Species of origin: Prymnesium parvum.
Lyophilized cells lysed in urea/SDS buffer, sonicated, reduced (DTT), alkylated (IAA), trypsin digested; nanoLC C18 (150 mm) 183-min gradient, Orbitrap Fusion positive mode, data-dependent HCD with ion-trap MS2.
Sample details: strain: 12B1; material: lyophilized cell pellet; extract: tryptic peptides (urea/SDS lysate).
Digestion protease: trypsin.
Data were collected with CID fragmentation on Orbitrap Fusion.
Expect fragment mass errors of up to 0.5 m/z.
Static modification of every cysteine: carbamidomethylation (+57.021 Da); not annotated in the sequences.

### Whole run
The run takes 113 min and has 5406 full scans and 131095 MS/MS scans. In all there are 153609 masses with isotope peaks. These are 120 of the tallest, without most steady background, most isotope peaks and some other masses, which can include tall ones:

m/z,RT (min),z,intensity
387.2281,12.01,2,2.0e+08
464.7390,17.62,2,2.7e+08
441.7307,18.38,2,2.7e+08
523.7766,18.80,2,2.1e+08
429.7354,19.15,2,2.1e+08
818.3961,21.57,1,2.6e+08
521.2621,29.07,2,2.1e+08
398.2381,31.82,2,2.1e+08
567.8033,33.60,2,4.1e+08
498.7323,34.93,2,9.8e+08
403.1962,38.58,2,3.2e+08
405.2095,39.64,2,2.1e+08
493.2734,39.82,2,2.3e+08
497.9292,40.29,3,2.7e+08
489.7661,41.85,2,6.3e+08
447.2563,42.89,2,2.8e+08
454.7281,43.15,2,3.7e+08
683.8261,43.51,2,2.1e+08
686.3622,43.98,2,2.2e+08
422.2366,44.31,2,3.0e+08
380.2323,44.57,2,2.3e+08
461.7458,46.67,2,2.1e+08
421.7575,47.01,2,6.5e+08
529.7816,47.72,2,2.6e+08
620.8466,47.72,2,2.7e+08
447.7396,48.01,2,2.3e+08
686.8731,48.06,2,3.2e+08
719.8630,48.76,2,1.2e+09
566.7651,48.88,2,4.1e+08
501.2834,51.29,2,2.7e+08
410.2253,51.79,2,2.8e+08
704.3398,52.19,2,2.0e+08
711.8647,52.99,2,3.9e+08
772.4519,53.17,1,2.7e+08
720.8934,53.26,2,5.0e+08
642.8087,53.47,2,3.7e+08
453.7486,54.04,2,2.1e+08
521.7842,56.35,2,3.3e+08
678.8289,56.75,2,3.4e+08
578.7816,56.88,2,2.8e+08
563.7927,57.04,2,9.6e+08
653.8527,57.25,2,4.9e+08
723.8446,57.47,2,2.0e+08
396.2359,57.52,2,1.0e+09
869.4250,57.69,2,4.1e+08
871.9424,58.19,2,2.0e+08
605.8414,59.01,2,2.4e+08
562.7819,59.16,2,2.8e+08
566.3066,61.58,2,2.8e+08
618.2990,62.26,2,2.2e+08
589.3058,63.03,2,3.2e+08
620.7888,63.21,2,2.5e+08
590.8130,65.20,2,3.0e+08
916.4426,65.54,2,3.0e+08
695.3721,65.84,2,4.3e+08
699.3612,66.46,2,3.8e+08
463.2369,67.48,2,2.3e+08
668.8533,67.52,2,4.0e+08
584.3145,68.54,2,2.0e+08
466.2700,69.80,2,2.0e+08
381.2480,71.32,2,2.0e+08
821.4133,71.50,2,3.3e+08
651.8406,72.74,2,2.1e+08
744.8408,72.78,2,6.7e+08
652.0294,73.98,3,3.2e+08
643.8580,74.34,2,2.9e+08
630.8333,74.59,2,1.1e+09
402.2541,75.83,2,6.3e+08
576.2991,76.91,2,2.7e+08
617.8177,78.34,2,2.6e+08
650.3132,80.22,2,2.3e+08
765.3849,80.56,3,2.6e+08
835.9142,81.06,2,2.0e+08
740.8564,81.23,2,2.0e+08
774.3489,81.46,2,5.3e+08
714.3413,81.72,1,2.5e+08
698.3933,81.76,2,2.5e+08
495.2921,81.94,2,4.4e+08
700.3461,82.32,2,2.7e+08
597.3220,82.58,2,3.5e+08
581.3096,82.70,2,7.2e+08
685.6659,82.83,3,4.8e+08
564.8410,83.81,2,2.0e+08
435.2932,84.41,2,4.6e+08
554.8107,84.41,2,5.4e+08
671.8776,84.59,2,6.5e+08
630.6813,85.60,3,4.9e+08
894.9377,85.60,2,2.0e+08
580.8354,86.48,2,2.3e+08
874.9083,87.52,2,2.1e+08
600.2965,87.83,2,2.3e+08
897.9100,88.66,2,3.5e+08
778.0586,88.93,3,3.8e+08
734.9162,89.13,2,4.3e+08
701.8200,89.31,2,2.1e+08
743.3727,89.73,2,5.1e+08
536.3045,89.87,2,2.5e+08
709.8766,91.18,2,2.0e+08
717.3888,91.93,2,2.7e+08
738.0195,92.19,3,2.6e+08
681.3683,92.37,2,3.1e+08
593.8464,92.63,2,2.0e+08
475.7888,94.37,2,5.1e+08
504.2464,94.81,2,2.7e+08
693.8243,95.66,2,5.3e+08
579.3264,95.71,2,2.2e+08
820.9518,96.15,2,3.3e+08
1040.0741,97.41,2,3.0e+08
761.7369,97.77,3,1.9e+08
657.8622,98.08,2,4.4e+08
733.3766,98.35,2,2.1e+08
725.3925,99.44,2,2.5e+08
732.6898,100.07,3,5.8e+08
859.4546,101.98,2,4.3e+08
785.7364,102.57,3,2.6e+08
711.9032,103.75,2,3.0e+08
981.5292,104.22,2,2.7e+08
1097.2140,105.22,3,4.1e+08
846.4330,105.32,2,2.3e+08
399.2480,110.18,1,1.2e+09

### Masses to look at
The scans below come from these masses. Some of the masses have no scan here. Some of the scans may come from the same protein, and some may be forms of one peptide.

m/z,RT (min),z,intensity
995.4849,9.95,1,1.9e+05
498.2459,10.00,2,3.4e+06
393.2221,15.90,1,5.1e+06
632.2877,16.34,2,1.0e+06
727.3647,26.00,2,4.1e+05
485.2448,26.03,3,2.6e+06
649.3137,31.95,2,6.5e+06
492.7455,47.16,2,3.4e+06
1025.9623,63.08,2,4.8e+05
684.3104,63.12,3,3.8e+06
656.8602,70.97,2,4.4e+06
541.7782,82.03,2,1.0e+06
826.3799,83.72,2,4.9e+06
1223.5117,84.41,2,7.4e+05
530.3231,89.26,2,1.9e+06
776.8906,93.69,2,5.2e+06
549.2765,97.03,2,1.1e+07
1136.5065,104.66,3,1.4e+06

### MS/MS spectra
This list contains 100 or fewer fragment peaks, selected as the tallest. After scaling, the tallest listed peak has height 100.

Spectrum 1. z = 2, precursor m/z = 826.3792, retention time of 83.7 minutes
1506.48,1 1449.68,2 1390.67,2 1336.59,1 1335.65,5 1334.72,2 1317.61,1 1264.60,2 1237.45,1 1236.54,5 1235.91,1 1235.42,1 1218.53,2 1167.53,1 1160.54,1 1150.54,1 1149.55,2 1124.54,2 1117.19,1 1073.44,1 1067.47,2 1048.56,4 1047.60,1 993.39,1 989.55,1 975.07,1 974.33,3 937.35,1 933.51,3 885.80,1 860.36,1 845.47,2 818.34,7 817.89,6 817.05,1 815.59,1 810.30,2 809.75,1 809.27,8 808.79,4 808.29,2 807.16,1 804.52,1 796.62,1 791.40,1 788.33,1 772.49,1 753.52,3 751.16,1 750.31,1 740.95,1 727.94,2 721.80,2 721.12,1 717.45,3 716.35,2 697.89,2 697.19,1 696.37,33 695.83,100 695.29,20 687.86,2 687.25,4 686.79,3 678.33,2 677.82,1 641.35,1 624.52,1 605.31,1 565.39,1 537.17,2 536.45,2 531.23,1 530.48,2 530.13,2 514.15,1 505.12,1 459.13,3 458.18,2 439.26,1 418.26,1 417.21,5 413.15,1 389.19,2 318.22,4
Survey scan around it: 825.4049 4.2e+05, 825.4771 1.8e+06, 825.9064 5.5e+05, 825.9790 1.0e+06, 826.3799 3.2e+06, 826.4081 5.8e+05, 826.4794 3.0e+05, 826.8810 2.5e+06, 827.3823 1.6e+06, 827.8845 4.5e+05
Assignment: FDPGSTDSEWIVNGK
How sure: 0.90
From: Solute carrier family 5 member 8 (AB1Y20_003978, A0AB34J891)
Labelled peaks: 318.22 is y3 | 695.83 is y13²⁺

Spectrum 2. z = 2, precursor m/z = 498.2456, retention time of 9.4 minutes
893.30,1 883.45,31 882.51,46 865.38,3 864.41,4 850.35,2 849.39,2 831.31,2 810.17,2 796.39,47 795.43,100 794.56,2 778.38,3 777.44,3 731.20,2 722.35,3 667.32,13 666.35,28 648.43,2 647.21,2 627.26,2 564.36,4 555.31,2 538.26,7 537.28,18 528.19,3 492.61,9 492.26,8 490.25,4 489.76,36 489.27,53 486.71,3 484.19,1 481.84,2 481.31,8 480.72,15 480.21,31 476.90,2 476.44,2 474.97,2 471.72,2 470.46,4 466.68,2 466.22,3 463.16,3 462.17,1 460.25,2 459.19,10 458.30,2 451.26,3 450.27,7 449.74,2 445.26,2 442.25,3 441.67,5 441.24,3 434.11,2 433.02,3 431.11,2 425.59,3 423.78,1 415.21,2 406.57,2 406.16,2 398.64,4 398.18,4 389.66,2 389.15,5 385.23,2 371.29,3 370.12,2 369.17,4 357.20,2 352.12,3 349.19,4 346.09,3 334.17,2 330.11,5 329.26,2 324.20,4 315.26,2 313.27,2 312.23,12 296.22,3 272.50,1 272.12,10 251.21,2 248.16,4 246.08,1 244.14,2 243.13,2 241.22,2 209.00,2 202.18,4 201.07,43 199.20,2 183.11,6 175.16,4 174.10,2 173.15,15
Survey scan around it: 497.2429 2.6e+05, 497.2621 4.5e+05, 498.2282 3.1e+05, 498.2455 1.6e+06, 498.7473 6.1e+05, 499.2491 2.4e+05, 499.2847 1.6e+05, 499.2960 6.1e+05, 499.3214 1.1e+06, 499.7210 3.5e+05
Assignment: ISEESTTTK
How sure: 0.99
From: Succinate dehydrogenase [ubiquinone] iron-sulfur subunit, mitochondrial (AB1Y20_019508, A0AB34JW22)
Labelled peaks: 173.15 is a2 | 183.11 is b2-H2O | 201.07 is b2 | 248.16 is y2 | 312.23 is b3-H2O | 330.11 is b3 | 349.19 is y3 | 441.24 is b4-H2O | 450.27 is y4 | 451.26 is y4 M+1 | 459.19 is b4 | 460.25 is b4 M+1 | 489.27 is precursor-H2O²⁺ | 528.19 is b5-H2O | 537.28 is y5 | 538.26 is y5 M+1 | 666.35 is y6 | 667.32 is y6 M+1 | 777.44 is y7-H2O | 778.38 is y7-NH3 | 795.43 is y7 | 796.39 is y7 M+1 | 864.41 is y8-H2O | 882.51 is y8 | 883.45 is y8 M+1

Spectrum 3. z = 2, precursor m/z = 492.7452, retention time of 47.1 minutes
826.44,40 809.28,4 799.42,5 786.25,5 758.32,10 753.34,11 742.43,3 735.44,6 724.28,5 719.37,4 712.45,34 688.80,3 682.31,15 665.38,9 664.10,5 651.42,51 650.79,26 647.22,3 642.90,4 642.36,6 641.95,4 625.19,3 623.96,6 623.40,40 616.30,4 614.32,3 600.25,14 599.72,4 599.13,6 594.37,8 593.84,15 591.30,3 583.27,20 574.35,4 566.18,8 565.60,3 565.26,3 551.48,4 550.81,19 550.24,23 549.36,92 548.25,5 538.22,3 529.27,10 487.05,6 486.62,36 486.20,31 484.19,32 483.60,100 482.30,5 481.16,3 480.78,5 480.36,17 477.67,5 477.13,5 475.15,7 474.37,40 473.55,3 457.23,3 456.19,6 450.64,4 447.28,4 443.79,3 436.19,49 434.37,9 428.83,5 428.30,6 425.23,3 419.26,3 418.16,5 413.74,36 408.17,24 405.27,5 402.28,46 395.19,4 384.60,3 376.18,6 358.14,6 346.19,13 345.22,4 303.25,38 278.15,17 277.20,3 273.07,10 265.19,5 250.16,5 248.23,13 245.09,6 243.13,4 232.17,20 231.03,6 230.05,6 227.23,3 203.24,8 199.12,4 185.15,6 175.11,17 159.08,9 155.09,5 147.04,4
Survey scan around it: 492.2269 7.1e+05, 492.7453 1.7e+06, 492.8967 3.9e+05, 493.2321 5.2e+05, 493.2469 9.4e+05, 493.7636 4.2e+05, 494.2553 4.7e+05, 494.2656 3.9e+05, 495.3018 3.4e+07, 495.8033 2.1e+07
Assignment: SANYFVAGR
How sure: 0.99
From: Solute carrier family 5 member 8 (AB1Y20_003978, A0AB34J891)
Labelled peaks: 159.08 is b2 | 175.11 is y1 | 232.17 is y2 | 245.09 is a3 | 273.07 is b3 | 303.25 is y3 | 402.28 is y4 | 408.17 is a4 | 413.74 is y7²⁺ | 418.16 is b4-H2O | 436.19 is b4 | 483.60 is precursor-H2O²⁺ | 549.36 is y5 | 550.24 is y5 M+1 | 565.26 is b5-H2O | 583.27 is b5 | 665.38 is b6-NH3 | 682.31 is b6 | 712.45 is y6 | 735.44 is b7-H2O | 753.34 is b7 | 826.44 is y7

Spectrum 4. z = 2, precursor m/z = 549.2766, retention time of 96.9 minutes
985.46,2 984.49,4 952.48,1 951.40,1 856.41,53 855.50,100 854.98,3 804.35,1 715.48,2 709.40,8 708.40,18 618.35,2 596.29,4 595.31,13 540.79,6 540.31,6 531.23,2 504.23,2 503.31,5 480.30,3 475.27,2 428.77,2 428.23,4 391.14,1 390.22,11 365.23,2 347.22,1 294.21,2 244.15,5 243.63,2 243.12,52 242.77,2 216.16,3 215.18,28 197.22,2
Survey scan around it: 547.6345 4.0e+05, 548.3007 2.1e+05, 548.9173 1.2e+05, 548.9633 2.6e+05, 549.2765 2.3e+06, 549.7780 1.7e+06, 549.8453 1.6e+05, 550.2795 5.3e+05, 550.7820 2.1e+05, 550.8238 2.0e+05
Assignment: LEFLDDAFK
How sure: 0.99
From: Succinate dehydrogenase [ubiquinone] iron-sulfur subunit, mitochondrial (AB1Y20_019508, A0AB34JW22)
Labelled peaks: 215.18 is a2 | 243.12 is b2 | 294.21 is y2 | 347.22 is y3-H2O | 365.23 is y3 | 390.22 is b3 | 391.14 is b3 M+1 | 428.23 is y7²⁺ | 475.27 is a4 | 480.30 is y4 | 503.31 is b4 | 504.23 is b4 M+1 | 540.31 is precursor-H2O²⁺ | 595.31 is y5 | 596.29 is y5 M+1 | 618.35 is b5 | 708.40 is y6 | 709.40 is y6 M+1 | 855.50 is y7 | 856.41 is y7 M+1 | 984.49 is y8 | 985.46 is y8 M+1

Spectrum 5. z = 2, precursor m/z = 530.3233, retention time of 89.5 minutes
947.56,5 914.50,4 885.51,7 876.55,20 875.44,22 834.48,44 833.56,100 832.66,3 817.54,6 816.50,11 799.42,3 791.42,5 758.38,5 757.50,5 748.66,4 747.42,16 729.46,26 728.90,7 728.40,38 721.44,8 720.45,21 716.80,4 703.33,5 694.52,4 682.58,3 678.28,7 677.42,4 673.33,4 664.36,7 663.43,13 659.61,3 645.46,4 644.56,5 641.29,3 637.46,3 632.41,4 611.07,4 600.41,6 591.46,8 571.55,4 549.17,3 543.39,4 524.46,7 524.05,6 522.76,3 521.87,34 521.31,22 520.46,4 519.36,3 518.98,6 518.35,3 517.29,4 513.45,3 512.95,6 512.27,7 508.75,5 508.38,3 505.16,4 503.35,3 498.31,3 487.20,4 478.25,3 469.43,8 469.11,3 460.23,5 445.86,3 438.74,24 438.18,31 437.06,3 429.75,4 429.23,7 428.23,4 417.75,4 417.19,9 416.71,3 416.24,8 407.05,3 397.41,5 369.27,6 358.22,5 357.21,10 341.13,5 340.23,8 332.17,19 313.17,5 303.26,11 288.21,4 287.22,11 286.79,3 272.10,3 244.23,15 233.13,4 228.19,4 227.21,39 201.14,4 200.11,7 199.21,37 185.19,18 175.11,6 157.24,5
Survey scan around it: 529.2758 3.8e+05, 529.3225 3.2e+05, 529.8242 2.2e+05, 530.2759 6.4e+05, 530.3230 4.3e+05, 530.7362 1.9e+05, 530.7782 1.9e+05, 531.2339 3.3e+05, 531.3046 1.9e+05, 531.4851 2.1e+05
Assignment: LILEYALPK
How sure: 0.99
From: Solute carrier family 5 member 8 (AB1Y20_003978, A0AB34J891)
Labelled peaks: 199.21 is a2 | 227.21 is b2 | 244.23 is y2 | 340.23 is b3 or y3-NH3 | 357.21 is y3 | 469.43 is b4 | 521.31 is precursor-H2O²⁺ | 591.46 is y5 | 632.41 is b5 | 720.45 is y6 | 721.44 is y6 M+1 | 816.50 is b7 | 817.54 is b7 M+1 | 833.56 is y7 | 834.48 is y7 M+1

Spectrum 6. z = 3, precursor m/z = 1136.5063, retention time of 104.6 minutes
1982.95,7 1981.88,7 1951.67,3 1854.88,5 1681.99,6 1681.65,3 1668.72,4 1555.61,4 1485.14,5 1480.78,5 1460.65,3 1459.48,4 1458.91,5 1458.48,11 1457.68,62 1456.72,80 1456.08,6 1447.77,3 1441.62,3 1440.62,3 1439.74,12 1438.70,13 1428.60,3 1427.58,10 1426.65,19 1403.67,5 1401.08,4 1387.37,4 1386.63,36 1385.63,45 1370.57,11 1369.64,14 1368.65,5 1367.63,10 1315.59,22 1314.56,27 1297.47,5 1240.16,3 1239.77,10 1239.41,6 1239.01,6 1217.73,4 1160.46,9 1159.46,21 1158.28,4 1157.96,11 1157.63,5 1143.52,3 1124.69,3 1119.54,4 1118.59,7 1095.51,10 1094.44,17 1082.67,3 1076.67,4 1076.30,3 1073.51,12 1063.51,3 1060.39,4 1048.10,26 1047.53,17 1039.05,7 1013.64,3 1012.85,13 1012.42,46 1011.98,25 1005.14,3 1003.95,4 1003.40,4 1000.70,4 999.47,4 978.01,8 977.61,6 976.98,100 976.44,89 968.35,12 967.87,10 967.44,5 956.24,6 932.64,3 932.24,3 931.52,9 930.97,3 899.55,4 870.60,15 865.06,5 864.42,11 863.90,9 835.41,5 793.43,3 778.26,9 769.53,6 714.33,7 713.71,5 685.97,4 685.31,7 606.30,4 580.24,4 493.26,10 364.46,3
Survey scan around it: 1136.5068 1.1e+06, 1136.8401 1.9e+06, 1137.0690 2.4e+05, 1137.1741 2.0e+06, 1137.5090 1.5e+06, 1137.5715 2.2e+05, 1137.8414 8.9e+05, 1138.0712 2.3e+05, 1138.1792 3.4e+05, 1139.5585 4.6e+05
Assignment: ATPGLYNDVYGYAAPDANGAGPICETYIEGCK
How sure: 0.99
From: Solute carrier family 5 member 8 (AB1Y20_003978, A0AB34J891)
Labelled peaks: 493.26 is y4 | 580.24 is y9²⁺ | 606.30 is y5 | 685.31 is y11²⁺ | 870.60 is b17²⁺ or y16²⁺ | 931.52 is b9 | 967.44 is y18-H2O²⁺ | 976.44 is y18²⁺ | 999.47 is y8 | 1012.42 is y19²⁺ | 1047.53 is y20²⁺ | 1094.44 is b10 | 1095.51 is b10 M+1 | 1157.96 is y22²⁺ | 1159.46 is y9 | 1160.46 is y9 M+1 | 1239.01 is y23²⁺ | 1314.56 is b12 | 1315.59 is b12 M+1 | 1367.63 is b13-H2O | 1369.64 is y11 | 1370.57 is y11 M+1 | 1385.63 is b13 | 1386.63 is b13 M+1 | 1426.65 is y12 | 1427.58 is y12 M+1 | 1438.70 is b14-H2O | 1439.74 is b14-H2O M+1 | 1456.72 is b14 | 1457.68 is b14 M+1 | 1854.88 is y17 | 1981.88 is b20 | 1982.95 is b20 M+1

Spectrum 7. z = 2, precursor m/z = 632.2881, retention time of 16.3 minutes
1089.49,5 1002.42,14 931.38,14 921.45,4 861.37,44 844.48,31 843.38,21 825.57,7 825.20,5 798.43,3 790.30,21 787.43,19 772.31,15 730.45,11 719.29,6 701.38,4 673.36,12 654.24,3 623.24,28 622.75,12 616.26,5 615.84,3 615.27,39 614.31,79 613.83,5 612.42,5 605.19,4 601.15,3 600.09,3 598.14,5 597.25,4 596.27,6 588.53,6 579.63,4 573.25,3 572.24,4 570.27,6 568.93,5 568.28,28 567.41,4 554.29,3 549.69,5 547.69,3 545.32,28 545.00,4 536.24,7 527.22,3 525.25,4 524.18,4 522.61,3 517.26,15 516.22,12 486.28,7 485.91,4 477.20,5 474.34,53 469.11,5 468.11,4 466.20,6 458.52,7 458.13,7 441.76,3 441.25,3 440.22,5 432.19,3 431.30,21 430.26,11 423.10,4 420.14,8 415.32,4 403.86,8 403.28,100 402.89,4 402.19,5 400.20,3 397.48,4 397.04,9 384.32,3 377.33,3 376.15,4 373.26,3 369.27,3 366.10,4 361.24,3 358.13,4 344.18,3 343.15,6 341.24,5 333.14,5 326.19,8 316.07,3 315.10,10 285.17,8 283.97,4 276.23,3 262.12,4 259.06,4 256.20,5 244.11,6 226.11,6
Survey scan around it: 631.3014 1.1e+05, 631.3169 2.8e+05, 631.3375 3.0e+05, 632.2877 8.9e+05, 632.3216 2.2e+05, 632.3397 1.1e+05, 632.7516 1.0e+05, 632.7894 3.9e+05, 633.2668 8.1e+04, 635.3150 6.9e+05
Assignment: SSSASGGGGAAAPMR
How sure: 0.99
From: Uncharacterized protein (AB1Y20_004425, A0AB34IWH0)
Labelled peaks: 244.11 is b3-H2O | 262.12 is b3 | 315.10 is b4-H2O | 333.14 is b4 | 402.19 is b5-H2O | 403.28 is y3 | 420.14 is b5 | 474.34 is y4 | 477.20 is b6 | 516.22 is b7-H2O | 545.32 is y5 | 623.24 is precursor-H2O²⁺ | 673.36 is y7 | 701.38 is b10-H2O | 719.29 is b10 | 730.45 is y8 | 772.31 is b11-H2O | 787.43 is y9 | 790.30 is b11 | 843.38 is b12-H2O | 844.48 is y10 | 861.37 is b12 | 931.38 is y11 | 1002.42 is y12

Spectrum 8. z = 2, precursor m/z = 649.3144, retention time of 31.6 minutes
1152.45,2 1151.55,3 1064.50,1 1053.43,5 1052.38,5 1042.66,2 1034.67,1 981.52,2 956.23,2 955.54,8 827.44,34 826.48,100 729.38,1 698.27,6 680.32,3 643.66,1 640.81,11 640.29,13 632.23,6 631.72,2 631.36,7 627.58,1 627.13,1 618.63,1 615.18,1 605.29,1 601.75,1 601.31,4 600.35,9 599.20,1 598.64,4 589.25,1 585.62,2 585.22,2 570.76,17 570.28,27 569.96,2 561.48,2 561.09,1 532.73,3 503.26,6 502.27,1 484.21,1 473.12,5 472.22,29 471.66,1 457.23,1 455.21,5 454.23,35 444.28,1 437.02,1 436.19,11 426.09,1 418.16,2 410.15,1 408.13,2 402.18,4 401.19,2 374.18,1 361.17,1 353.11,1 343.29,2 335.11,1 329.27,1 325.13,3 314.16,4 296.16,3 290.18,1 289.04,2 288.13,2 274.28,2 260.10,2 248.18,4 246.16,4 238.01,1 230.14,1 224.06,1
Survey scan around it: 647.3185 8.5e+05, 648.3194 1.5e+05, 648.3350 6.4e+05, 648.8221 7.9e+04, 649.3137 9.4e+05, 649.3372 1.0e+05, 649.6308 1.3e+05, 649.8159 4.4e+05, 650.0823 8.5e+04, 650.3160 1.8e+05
Assignment: TGPSEPEPAGEVK
How sure: 0.99
From: RanBD1 domain-containing protein (AB1Y20_021016, A0AB34JL32)
Labelled peaks: 246.16 is y2 | 325.13 is b4-H2O | 343.29 is b4 | 454.23 is b5-H2O | 472.22 is b5 | 473.12 is b5 M+1 | 503.26 is y5 | 570.28 is y11²⁺ | 600.35 is y6 | 601.31 is y6 M+1 | 640.29 is precursor-H2O²⁺ | 680.32 is b7-H2O | 698.27 is b7 | 826.48 is y8 | 827.44 is y8 M+1 | 955.54 is y9 | 1052.38 is b11 | 1151.55 is b12 | 1152.45 is b12 M+1

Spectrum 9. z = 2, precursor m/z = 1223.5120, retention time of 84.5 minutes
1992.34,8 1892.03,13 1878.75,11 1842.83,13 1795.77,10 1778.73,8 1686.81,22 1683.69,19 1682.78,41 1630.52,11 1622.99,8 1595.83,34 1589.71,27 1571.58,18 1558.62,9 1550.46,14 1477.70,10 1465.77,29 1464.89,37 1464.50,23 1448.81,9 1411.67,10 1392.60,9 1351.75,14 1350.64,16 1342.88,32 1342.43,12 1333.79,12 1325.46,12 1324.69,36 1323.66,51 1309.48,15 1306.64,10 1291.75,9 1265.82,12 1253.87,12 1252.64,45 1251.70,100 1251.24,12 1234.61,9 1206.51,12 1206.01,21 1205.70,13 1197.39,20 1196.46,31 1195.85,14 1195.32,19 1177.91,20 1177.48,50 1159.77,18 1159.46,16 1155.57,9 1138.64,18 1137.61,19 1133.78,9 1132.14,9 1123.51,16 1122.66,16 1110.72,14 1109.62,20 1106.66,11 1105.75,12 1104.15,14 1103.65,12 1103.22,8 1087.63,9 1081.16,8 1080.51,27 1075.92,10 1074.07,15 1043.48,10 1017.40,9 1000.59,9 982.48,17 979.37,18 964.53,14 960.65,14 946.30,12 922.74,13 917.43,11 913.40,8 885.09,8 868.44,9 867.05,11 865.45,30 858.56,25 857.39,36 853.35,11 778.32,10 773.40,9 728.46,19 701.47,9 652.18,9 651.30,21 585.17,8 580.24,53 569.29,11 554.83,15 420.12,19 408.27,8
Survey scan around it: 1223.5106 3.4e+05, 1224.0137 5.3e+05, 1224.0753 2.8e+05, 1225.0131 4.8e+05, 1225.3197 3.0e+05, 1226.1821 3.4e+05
Assignment: EGICGSCSMNVNGTNTLACLCK
How sure: 0.99
From: Succinate dehydrogenase [ubiquinone] iron-sulfur subunit, mitochondrial (AB1Y20_019508, A0AB34JW22)
Labelled peaks: 420.12 is y3 | 580.24 is y4 | 651.30 is y5 | 652.18 is y5 M+1 | 865.45 is y7 | 979.37 is y8 | 982.48 is b9 | 1074.07 is y19²⁺ | 1080.51 is y9 | 1137.61 is y10 | 1177.48 is b11-H2O | 1195.32 is b11 | 1234.61 is y11-NH3 | 1251.70 is y11 | 1252.64 is y11 M+1 | 1309.48 is b12 | 1350.64 is y12 | 1351.75 is y12 M+1 | 1464.89 is y13 | 1465.77 is y13 M+1 | 1595.83 is y14 | 1682.78 is y15 | 1683.69 is y15 M+1 | 1778.73 is b17-NH3 | 1795.77 is b17 | 1842.83 is y16

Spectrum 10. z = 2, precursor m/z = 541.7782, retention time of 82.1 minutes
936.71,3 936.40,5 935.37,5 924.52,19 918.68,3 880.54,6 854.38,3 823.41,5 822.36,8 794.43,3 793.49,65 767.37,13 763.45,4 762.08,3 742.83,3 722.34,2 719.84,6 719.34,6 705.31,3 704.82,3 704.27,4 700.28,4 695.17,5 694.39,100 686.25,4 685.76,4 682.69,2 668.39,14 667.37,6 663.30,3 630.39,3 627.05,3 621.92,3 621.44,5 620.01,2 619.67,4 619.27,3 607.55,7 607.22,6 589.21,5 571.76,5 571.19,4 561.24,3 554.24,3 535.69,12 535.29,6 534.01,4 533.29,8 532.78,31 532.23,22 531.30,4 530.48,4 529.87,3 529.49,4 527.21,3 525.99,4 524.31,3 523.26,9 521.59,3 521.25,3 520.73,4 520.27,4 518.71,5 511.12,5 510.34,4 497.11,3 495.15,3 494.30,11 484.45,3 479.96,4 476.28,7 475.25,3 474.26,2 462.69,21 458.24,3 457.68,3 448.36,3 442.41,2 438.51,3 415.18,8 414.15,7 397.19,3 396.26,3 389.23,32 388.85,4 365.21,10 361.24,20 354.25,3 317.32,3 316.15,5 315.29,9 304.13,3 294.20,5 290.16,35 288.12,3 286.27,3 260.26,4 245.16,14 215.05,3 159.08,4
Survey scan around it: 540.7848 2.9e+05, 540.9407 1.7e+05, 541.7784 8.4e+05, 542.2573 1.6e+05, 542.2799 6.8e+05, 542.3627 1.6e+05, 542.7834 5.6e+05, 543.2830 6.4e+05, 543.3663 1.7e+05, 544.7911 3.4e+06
Assignment: TGMVSLEAFK
How sure: 0.99
From: Uncharacterized protein (AB1Y20_004425, A0AB34IWH0)
Labelled peaks: 159.08 is b2 | 290.16 is b3 | 294.20 is y2 | 361.24 is a4 | 365.21 is y3 | 389.23 is b4 | 458.24 is b5-H2O | 462.69 is y8²⁺ | 494.30 is y4 | 495.15 is y4 M+1 | 532.78 is precursor-H2O²⁺ | 694.39 is y6 | 793.49 is y7 | 794.43 is y7 M+1 | 924.52 is y8

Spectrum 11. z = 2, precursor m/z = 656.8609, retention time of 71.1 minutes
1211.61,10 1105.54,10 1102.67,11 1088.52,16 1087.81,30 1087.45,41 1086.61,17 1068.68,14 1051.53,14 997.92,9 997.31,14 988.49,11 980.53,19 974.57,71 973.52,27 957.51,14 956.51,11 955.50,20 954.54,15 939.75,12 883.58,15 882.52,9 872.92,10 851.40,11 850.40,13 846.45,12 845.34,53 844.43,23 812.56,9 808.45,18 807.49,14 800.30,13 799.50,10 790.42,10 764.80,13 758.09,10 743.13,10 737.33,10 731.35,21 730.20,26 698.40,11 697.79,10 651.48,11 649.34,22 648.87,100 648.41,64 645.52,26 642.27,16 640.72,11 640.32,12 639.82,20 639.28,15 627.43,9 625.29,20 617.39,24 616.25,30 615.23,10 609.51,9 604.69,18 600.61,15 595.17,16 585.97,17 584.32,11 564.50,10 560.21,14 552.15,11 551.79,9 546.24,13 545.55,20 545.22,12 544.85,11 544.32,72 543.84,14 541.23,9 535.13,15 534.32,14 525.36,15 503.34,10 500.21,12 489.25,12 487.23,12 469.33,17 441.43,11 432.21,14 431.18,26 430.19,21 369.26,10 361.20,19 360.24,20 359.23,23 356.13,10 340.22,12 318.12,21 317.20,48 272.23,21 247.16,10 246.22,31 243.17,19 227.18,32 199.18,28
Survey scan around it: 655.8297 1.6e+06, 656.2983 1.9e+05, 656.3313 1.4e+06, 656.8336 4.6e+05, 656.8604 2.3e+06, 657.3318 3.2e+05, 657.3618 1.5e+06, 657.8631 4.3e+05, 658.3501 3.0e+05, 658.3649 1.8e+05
Assignment: LLLENNADIAAR
How sure: 0.99
From: PARP (AB1Y20_014143, A0AB34IDG0)
Labelled peaks: 199.18 is a2 | 227.18 is b2 | 246.22 is y2 | 317.20 is y3 | 340.22 is b3 | 430.19 is y4 | 469.33 is b4 | 616.25 is y6 | 730.20 is y7 | 844.43 is y8 | 883.58 is b8 | 973.52 is y9 | 1086.61 is y10

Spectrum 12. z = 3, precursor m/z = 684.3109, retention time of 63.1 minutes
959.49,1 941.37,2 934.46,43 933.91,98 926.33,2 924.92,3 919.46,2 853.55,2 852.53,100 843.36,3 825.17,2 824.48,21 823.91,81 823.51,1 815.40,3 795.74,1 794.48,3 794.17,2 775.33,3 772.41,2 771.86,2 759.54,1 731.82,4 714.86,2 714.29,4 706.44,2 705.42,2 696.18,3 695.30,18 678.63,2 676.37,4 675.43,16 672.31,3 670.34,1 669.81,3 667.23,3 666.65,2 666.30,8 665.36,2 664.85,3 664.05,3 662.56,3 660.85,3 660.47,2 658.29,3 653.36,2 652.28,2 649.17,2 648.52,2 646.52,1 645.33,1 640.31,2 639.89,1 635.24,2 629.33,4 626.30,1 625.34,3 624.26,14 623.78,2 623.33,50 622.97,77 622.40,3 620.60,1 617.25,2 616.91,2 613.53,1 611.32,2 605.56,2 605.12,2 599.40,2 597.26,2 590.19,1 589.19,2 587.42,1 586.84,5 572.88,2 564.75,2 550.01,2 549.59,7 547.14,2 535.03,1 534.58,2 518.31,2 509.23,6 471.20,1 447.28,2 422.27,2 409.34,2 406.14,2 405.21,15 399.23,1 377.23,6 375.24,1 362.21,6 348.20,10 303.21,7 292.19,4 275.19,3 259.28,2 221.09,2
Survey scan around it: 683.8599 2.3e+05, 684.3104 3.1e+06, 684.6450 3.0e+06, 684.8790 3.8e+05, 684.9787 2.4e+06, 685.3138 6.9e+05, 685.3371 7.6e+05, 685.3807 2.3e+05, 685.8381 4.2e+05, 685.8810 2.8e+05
Assignment: ALYGPSSPHAEFVADSCSR
How sure: 0.99
From: Solute carrier family 5 member 8 (AB1Y20_003978, A0AB34J891)
Labelled peaks: 348.20 is b3 | 405.21 is b4 | 406.14 is b4 M+1 | 422.27 is y3 | 509.23 is y4 | 622.97 is y17³⁺ | 624.26 is y5 | 625.34 is y5 M+1 | 629.33 is b12²⁺ | 658.29 is b7-H2O | 695.30 is y6 | 696.18 is y6 M+1 | 731.82 is y13²⁺ | 771.86 is b15²⁺ | 775.33 is y14²⁺ | 794.48 is y7 | 823.91 is y15²⁺ | 852.53 is y16²⁺ | 933.91 is y17²⁺ | 941.37 is y8

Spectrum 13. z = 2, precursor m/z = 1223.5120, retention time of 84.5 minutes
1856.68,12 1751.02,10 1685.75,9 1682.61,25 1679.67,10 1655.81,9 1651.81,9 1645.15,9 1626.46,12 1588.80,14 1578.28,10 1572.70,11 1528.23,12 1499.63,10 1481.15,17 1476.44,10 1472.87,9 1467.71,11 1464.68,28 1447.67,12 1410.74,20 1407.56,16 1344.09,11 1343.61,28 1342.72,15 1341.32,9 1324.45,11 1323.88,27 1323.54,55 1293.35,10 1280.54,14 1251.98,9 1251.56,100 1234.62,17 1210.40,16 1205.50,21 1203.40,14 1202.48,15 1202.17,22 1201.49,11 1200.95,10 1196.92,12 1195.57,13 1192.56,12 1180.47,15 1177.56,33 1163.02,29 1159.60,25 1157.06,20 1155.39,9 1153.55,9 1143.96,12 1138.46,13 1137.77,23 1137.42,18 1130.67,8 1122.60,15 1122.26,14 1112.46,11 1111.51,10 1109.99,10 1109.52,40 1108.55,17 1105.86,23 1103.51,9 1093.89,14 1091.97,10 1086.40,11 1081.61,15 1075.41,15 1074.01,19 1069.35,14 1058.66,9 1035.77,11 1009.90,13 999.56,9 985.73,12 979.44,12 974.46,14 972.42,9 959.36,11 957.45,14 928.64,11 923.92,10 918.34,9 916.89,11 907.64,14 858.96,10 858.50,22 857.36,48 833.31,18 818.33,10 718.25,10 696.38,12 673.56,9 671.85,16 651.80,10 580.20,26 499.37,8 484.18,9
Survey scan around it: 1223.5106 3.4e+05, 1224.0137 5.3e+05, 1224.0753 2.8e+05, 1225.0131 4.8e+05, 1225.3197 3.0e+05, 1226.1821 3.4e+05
The same precursor as scan 9 and at about the same time. Shared peaks include scan 9's y4, y8, y10, y11, y13 and y19²⁺.
Assignment: EGICGSCSMNVNGTNTLACLCK
How sure: 0.90
From: Succinate dehydrogenase [ubiquinone] iron-sulfur subunit, mitochondrial (AB1Y20_019508, A0AB34JW22)
Labelled peaks: 580.20 is y4 | 979.44 is y8 | 1074.01 is y19²⁺ | 1130.67 is y20²⁺ | 1137.42 is y10 | 1251.56 is y11 | 1447.67 is y13-NH3 | 1464.68 is y13 | 1682.61 is b16

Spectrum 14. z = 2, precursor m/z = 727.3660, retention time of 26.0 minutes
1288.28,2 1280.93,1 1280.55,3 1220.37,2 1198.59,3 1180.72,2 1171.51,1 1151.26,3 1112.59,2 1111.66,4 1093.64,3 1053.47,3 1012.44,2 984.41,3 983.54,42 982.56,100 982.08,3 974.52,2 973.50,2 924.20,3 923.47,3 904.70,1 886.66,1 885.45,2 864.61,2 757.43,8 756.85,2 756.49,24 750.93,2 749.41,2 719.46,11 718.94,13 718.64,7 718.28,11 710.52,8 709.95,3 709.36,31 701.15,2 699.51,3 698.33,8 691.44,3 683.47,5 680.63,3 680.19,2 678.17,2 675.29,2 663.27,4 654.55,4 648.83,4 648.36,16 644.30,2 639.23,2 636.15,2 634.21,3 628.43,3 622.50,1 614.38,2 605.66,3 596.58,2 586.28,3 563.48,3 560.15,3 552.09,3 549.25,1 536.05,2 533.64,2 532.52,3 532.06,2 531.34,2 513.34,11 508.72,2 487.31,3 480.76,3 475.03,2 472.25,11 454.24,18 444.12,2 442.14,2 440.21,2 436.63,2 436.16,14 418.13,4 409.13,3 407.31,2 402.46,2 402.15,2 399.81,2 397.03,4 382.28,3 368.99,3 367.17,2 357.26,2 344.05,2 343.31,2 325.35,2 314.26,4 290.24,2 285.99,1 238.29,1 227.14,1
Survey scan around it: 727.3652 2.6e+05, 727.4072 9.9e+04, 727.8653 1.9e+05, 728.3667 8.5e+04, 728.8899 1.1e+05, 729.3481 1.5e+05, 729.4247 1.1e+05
Relative to scan 8, this peptide measures about 156.10 Da heavier. Recurring here: that scan's b5 and b7. Shifted by that mass, divided by the ion's charge: scan 8's y6 to 756.49 (y7 here), y8 to 982.56 (y9 here), y9 to 1111.66 (y10 here), y11²⁺ to 648.36 (y12²⁺ here).
Assignment: TGPSEPEPAGEVKR
How sure: 0.99
From: RanBD1 domain-containing protein (AB1Y20_021016, A0AB34JL32)
Labelled peaks: 454.24 is b5-H2O | 472.25 is b5 | 513.34 is y4-H2O | 531.34 is y4 | 648.36 is y12²⁺ | 698.33 is b7 | 699.51 is b7 M+1 | 718.28 is precursor-H2O²⁺ | 756.49 is y7 | 923.47 is b10 | 982.56 is y9 | 983.54 is y9 M+1 | 1093.64 is y10-H2O | 1111.66 is y10 | 1112.59 is y10 M+1 | 1198.59 is y11

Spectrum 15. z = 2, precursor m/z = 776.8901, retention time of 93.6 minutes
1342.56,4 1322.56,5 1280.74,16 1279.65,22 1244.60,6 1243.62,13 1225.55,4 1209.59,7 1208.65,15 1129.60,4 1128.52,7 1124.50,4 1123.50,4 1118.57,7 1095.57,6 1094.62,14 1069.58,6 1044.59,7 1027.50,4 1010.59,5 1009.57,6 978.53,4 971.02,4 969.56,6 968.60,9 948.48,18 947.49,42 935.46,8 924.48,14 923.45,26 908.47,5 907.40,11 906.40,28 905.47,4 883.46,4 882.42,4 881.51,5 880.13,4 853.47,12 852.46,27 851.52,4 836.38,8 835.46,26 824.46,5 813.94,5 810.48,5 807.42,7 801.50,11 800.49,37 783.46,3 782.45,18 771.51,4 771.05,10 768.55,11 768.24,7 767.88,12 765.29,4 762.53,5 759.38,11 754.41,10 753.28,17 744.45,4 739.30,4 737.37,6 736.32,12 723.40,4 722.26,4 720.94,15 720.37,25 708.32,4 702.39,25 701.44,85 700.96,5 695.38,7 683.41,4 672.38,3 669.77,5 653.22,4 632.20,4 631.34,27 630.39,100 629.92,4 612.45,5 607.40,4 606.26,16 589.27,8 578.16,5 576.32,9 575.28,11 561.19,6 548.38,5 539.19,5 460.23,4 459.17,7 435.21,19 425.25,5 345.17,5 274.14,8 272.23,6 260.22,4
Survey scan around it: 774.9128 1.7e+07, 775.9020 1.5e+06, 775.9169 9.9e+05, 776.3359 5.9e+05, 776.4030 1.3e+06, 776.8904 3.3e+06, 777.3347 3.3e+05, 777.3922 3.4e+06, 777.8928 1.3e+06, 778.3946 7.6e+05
Assignment: ICANFFVAPGTDLK
How sure: 0.99
From: RanBD1 domain-containing protein (AB1Y20_021016, A0AB34JL32)
Labelled peaks: 260.22 is y2 | 274.14 is b2 | 345.17 is b3 | 459.17 is b4 | 589.27 is b5-NH3 | 606.26 is b5 | 607.40 is b5 M+1 | 630.39 is y6 | 631.34 is y6 M+1 | 683.41 is y7-H2O | 701.44 is y7 | 702.39 is y7 M+1 | 720.37 is y13²⁺ | 736.32 is b6-NH3 | 737.37 is b6-NH3 M+1 | 753.28 is b6 | 754.41 is b6 M+1 | 767.88 is precursor-H2O²⁺ | 782.45 is y8-H2O | 800.49 is y8 | 801.50 is y8 M+1 | 824.46 is a7 | 835.46 is b7-NH3 | 836.38 is b7-NH3 M+1 | 852.46 is b7 | 853.47 is b7 M+1 | 905.47 is b8-H2O | 906.40 is b8-NH3 | 907.40 is b8-NH3 M+1 | 923.45 is b8 | 924.48 is b8 M+1 | 947.49 is y9 | 948.48 is y9 M+1 | 1094.62 is y10 | 1095.57 is y10 M+1 | 1208.65 is y11 | 1209.59 is y11 M+1 | 1279.65 is y12 | 1280.74 is y12 M+1

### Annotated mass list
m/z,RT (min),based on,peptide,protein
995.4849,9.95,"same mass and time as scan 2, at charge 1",ISEESTTTK,"Succinate dehydrogenase [ubiquinone] iron-sulfur subunit, mitochondrial (A0AB34JW22)"
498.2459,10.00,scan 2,ISEESTTTK,"Succinate dehydrogenase [ubiquinone] iron-sulfur subunit, mitochondrial (A0AB34JW22)"
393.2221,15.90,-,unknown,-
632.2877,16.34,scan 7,SSSASGGGGAAAPMR,Uncharacterized protein (A0AB34IWH0)
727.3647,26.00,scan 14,TGPSEPEPAGEVKR,RanBD1 domain-containing protein (A0AB34JL32)
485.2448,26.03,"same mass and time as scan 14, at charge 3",TGPSEPEPAGEVKR,RanBD1 domain-containing protein (A0AB34JL32)
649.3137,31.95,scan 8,TGPSEPEPAGEVK,RanBD1 domain-containing protein (A0AB34JL32)
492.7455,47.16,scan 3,SANYFVAGR,Solute carrier family 5 member 8 (A0AB34J891)
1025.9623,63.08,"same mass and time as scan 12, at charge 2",ALYGPSSPHAEFVADSCSR,Solute carrier family 5 member 8 (A0AB34J891)
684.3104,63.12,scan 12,ALYGPSSPHAEFVADSCSR,Solute carrier family 5 member 8 (A0AB34J891)
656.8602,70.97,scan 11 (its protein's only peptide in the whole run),LLLENNADIAAR,PARP (A0AB34IDG0) (rests on one peptide)
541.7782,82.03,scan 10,TGMVSLEAFK,Uncharacterized protein (A0AB34IWH0)
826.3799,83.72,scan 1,FDPGSTDSEWIVNGK,Solute carrier family 5 member 8 (A0AB34J891)
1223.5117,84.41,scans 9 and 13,EGICGSCSMNVNGTNTLACLCK,"Succinate dehydrogenase [ubiquinone] iron-sulfur subunit, mitochondrial (A0AB34JW22)"
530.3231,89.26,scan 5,LILEYALPK,Solute carrier family 5 member 8 (A0AB34J891)
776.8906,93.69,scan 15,ICANFFVAPGTDLK,RanBD1 domain-containing protein (A0AB34JL32)
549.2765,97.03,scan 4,LEFLDDAFK,"Succinate dehydrogenase [ubiquinone] iron-sulfur subunit, mitochondrial (A0AB34JW22)"
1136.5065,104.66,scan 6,ATPGLYNDVYGYAAPDANGAGPICETYIEGCK,Solute carrier family 5 member 8 (A0AB34J891)

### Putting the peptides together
- Scans 1, 3, 5, 6 and 12: 5 peptides of Solute carrier family 5 member 8 (AB1Y20_003978, A0AB34J891). These scans cover residues 51-65, 129-160, 250-258, 516-534 and 722-730 of its 848 residues.
- Scans 2, 4, 9 and 13: 3 peptides of Succinate dehydrogenase [ubiquinone] iron-sulfur subunit, mitochondrial (AB1Y20_019508, A0AB34JW22). These scans cover residues 88-118 and 222-230 of its 265 residues.
- Scans 7 and 10: 2 peptides of Uncharacterized protein (AB1Y20_004425, A0AB34IWH0). These scans cover residues 94-108 and 256-265 of its 317 residues.
- Scans 8, 14 and 15: 3 peptides of RanBD1 domain-containing protein (AB1Y20_021016, A0AB34JL32). These scans cover residues 107-120 and 176-189 of its 217 residues.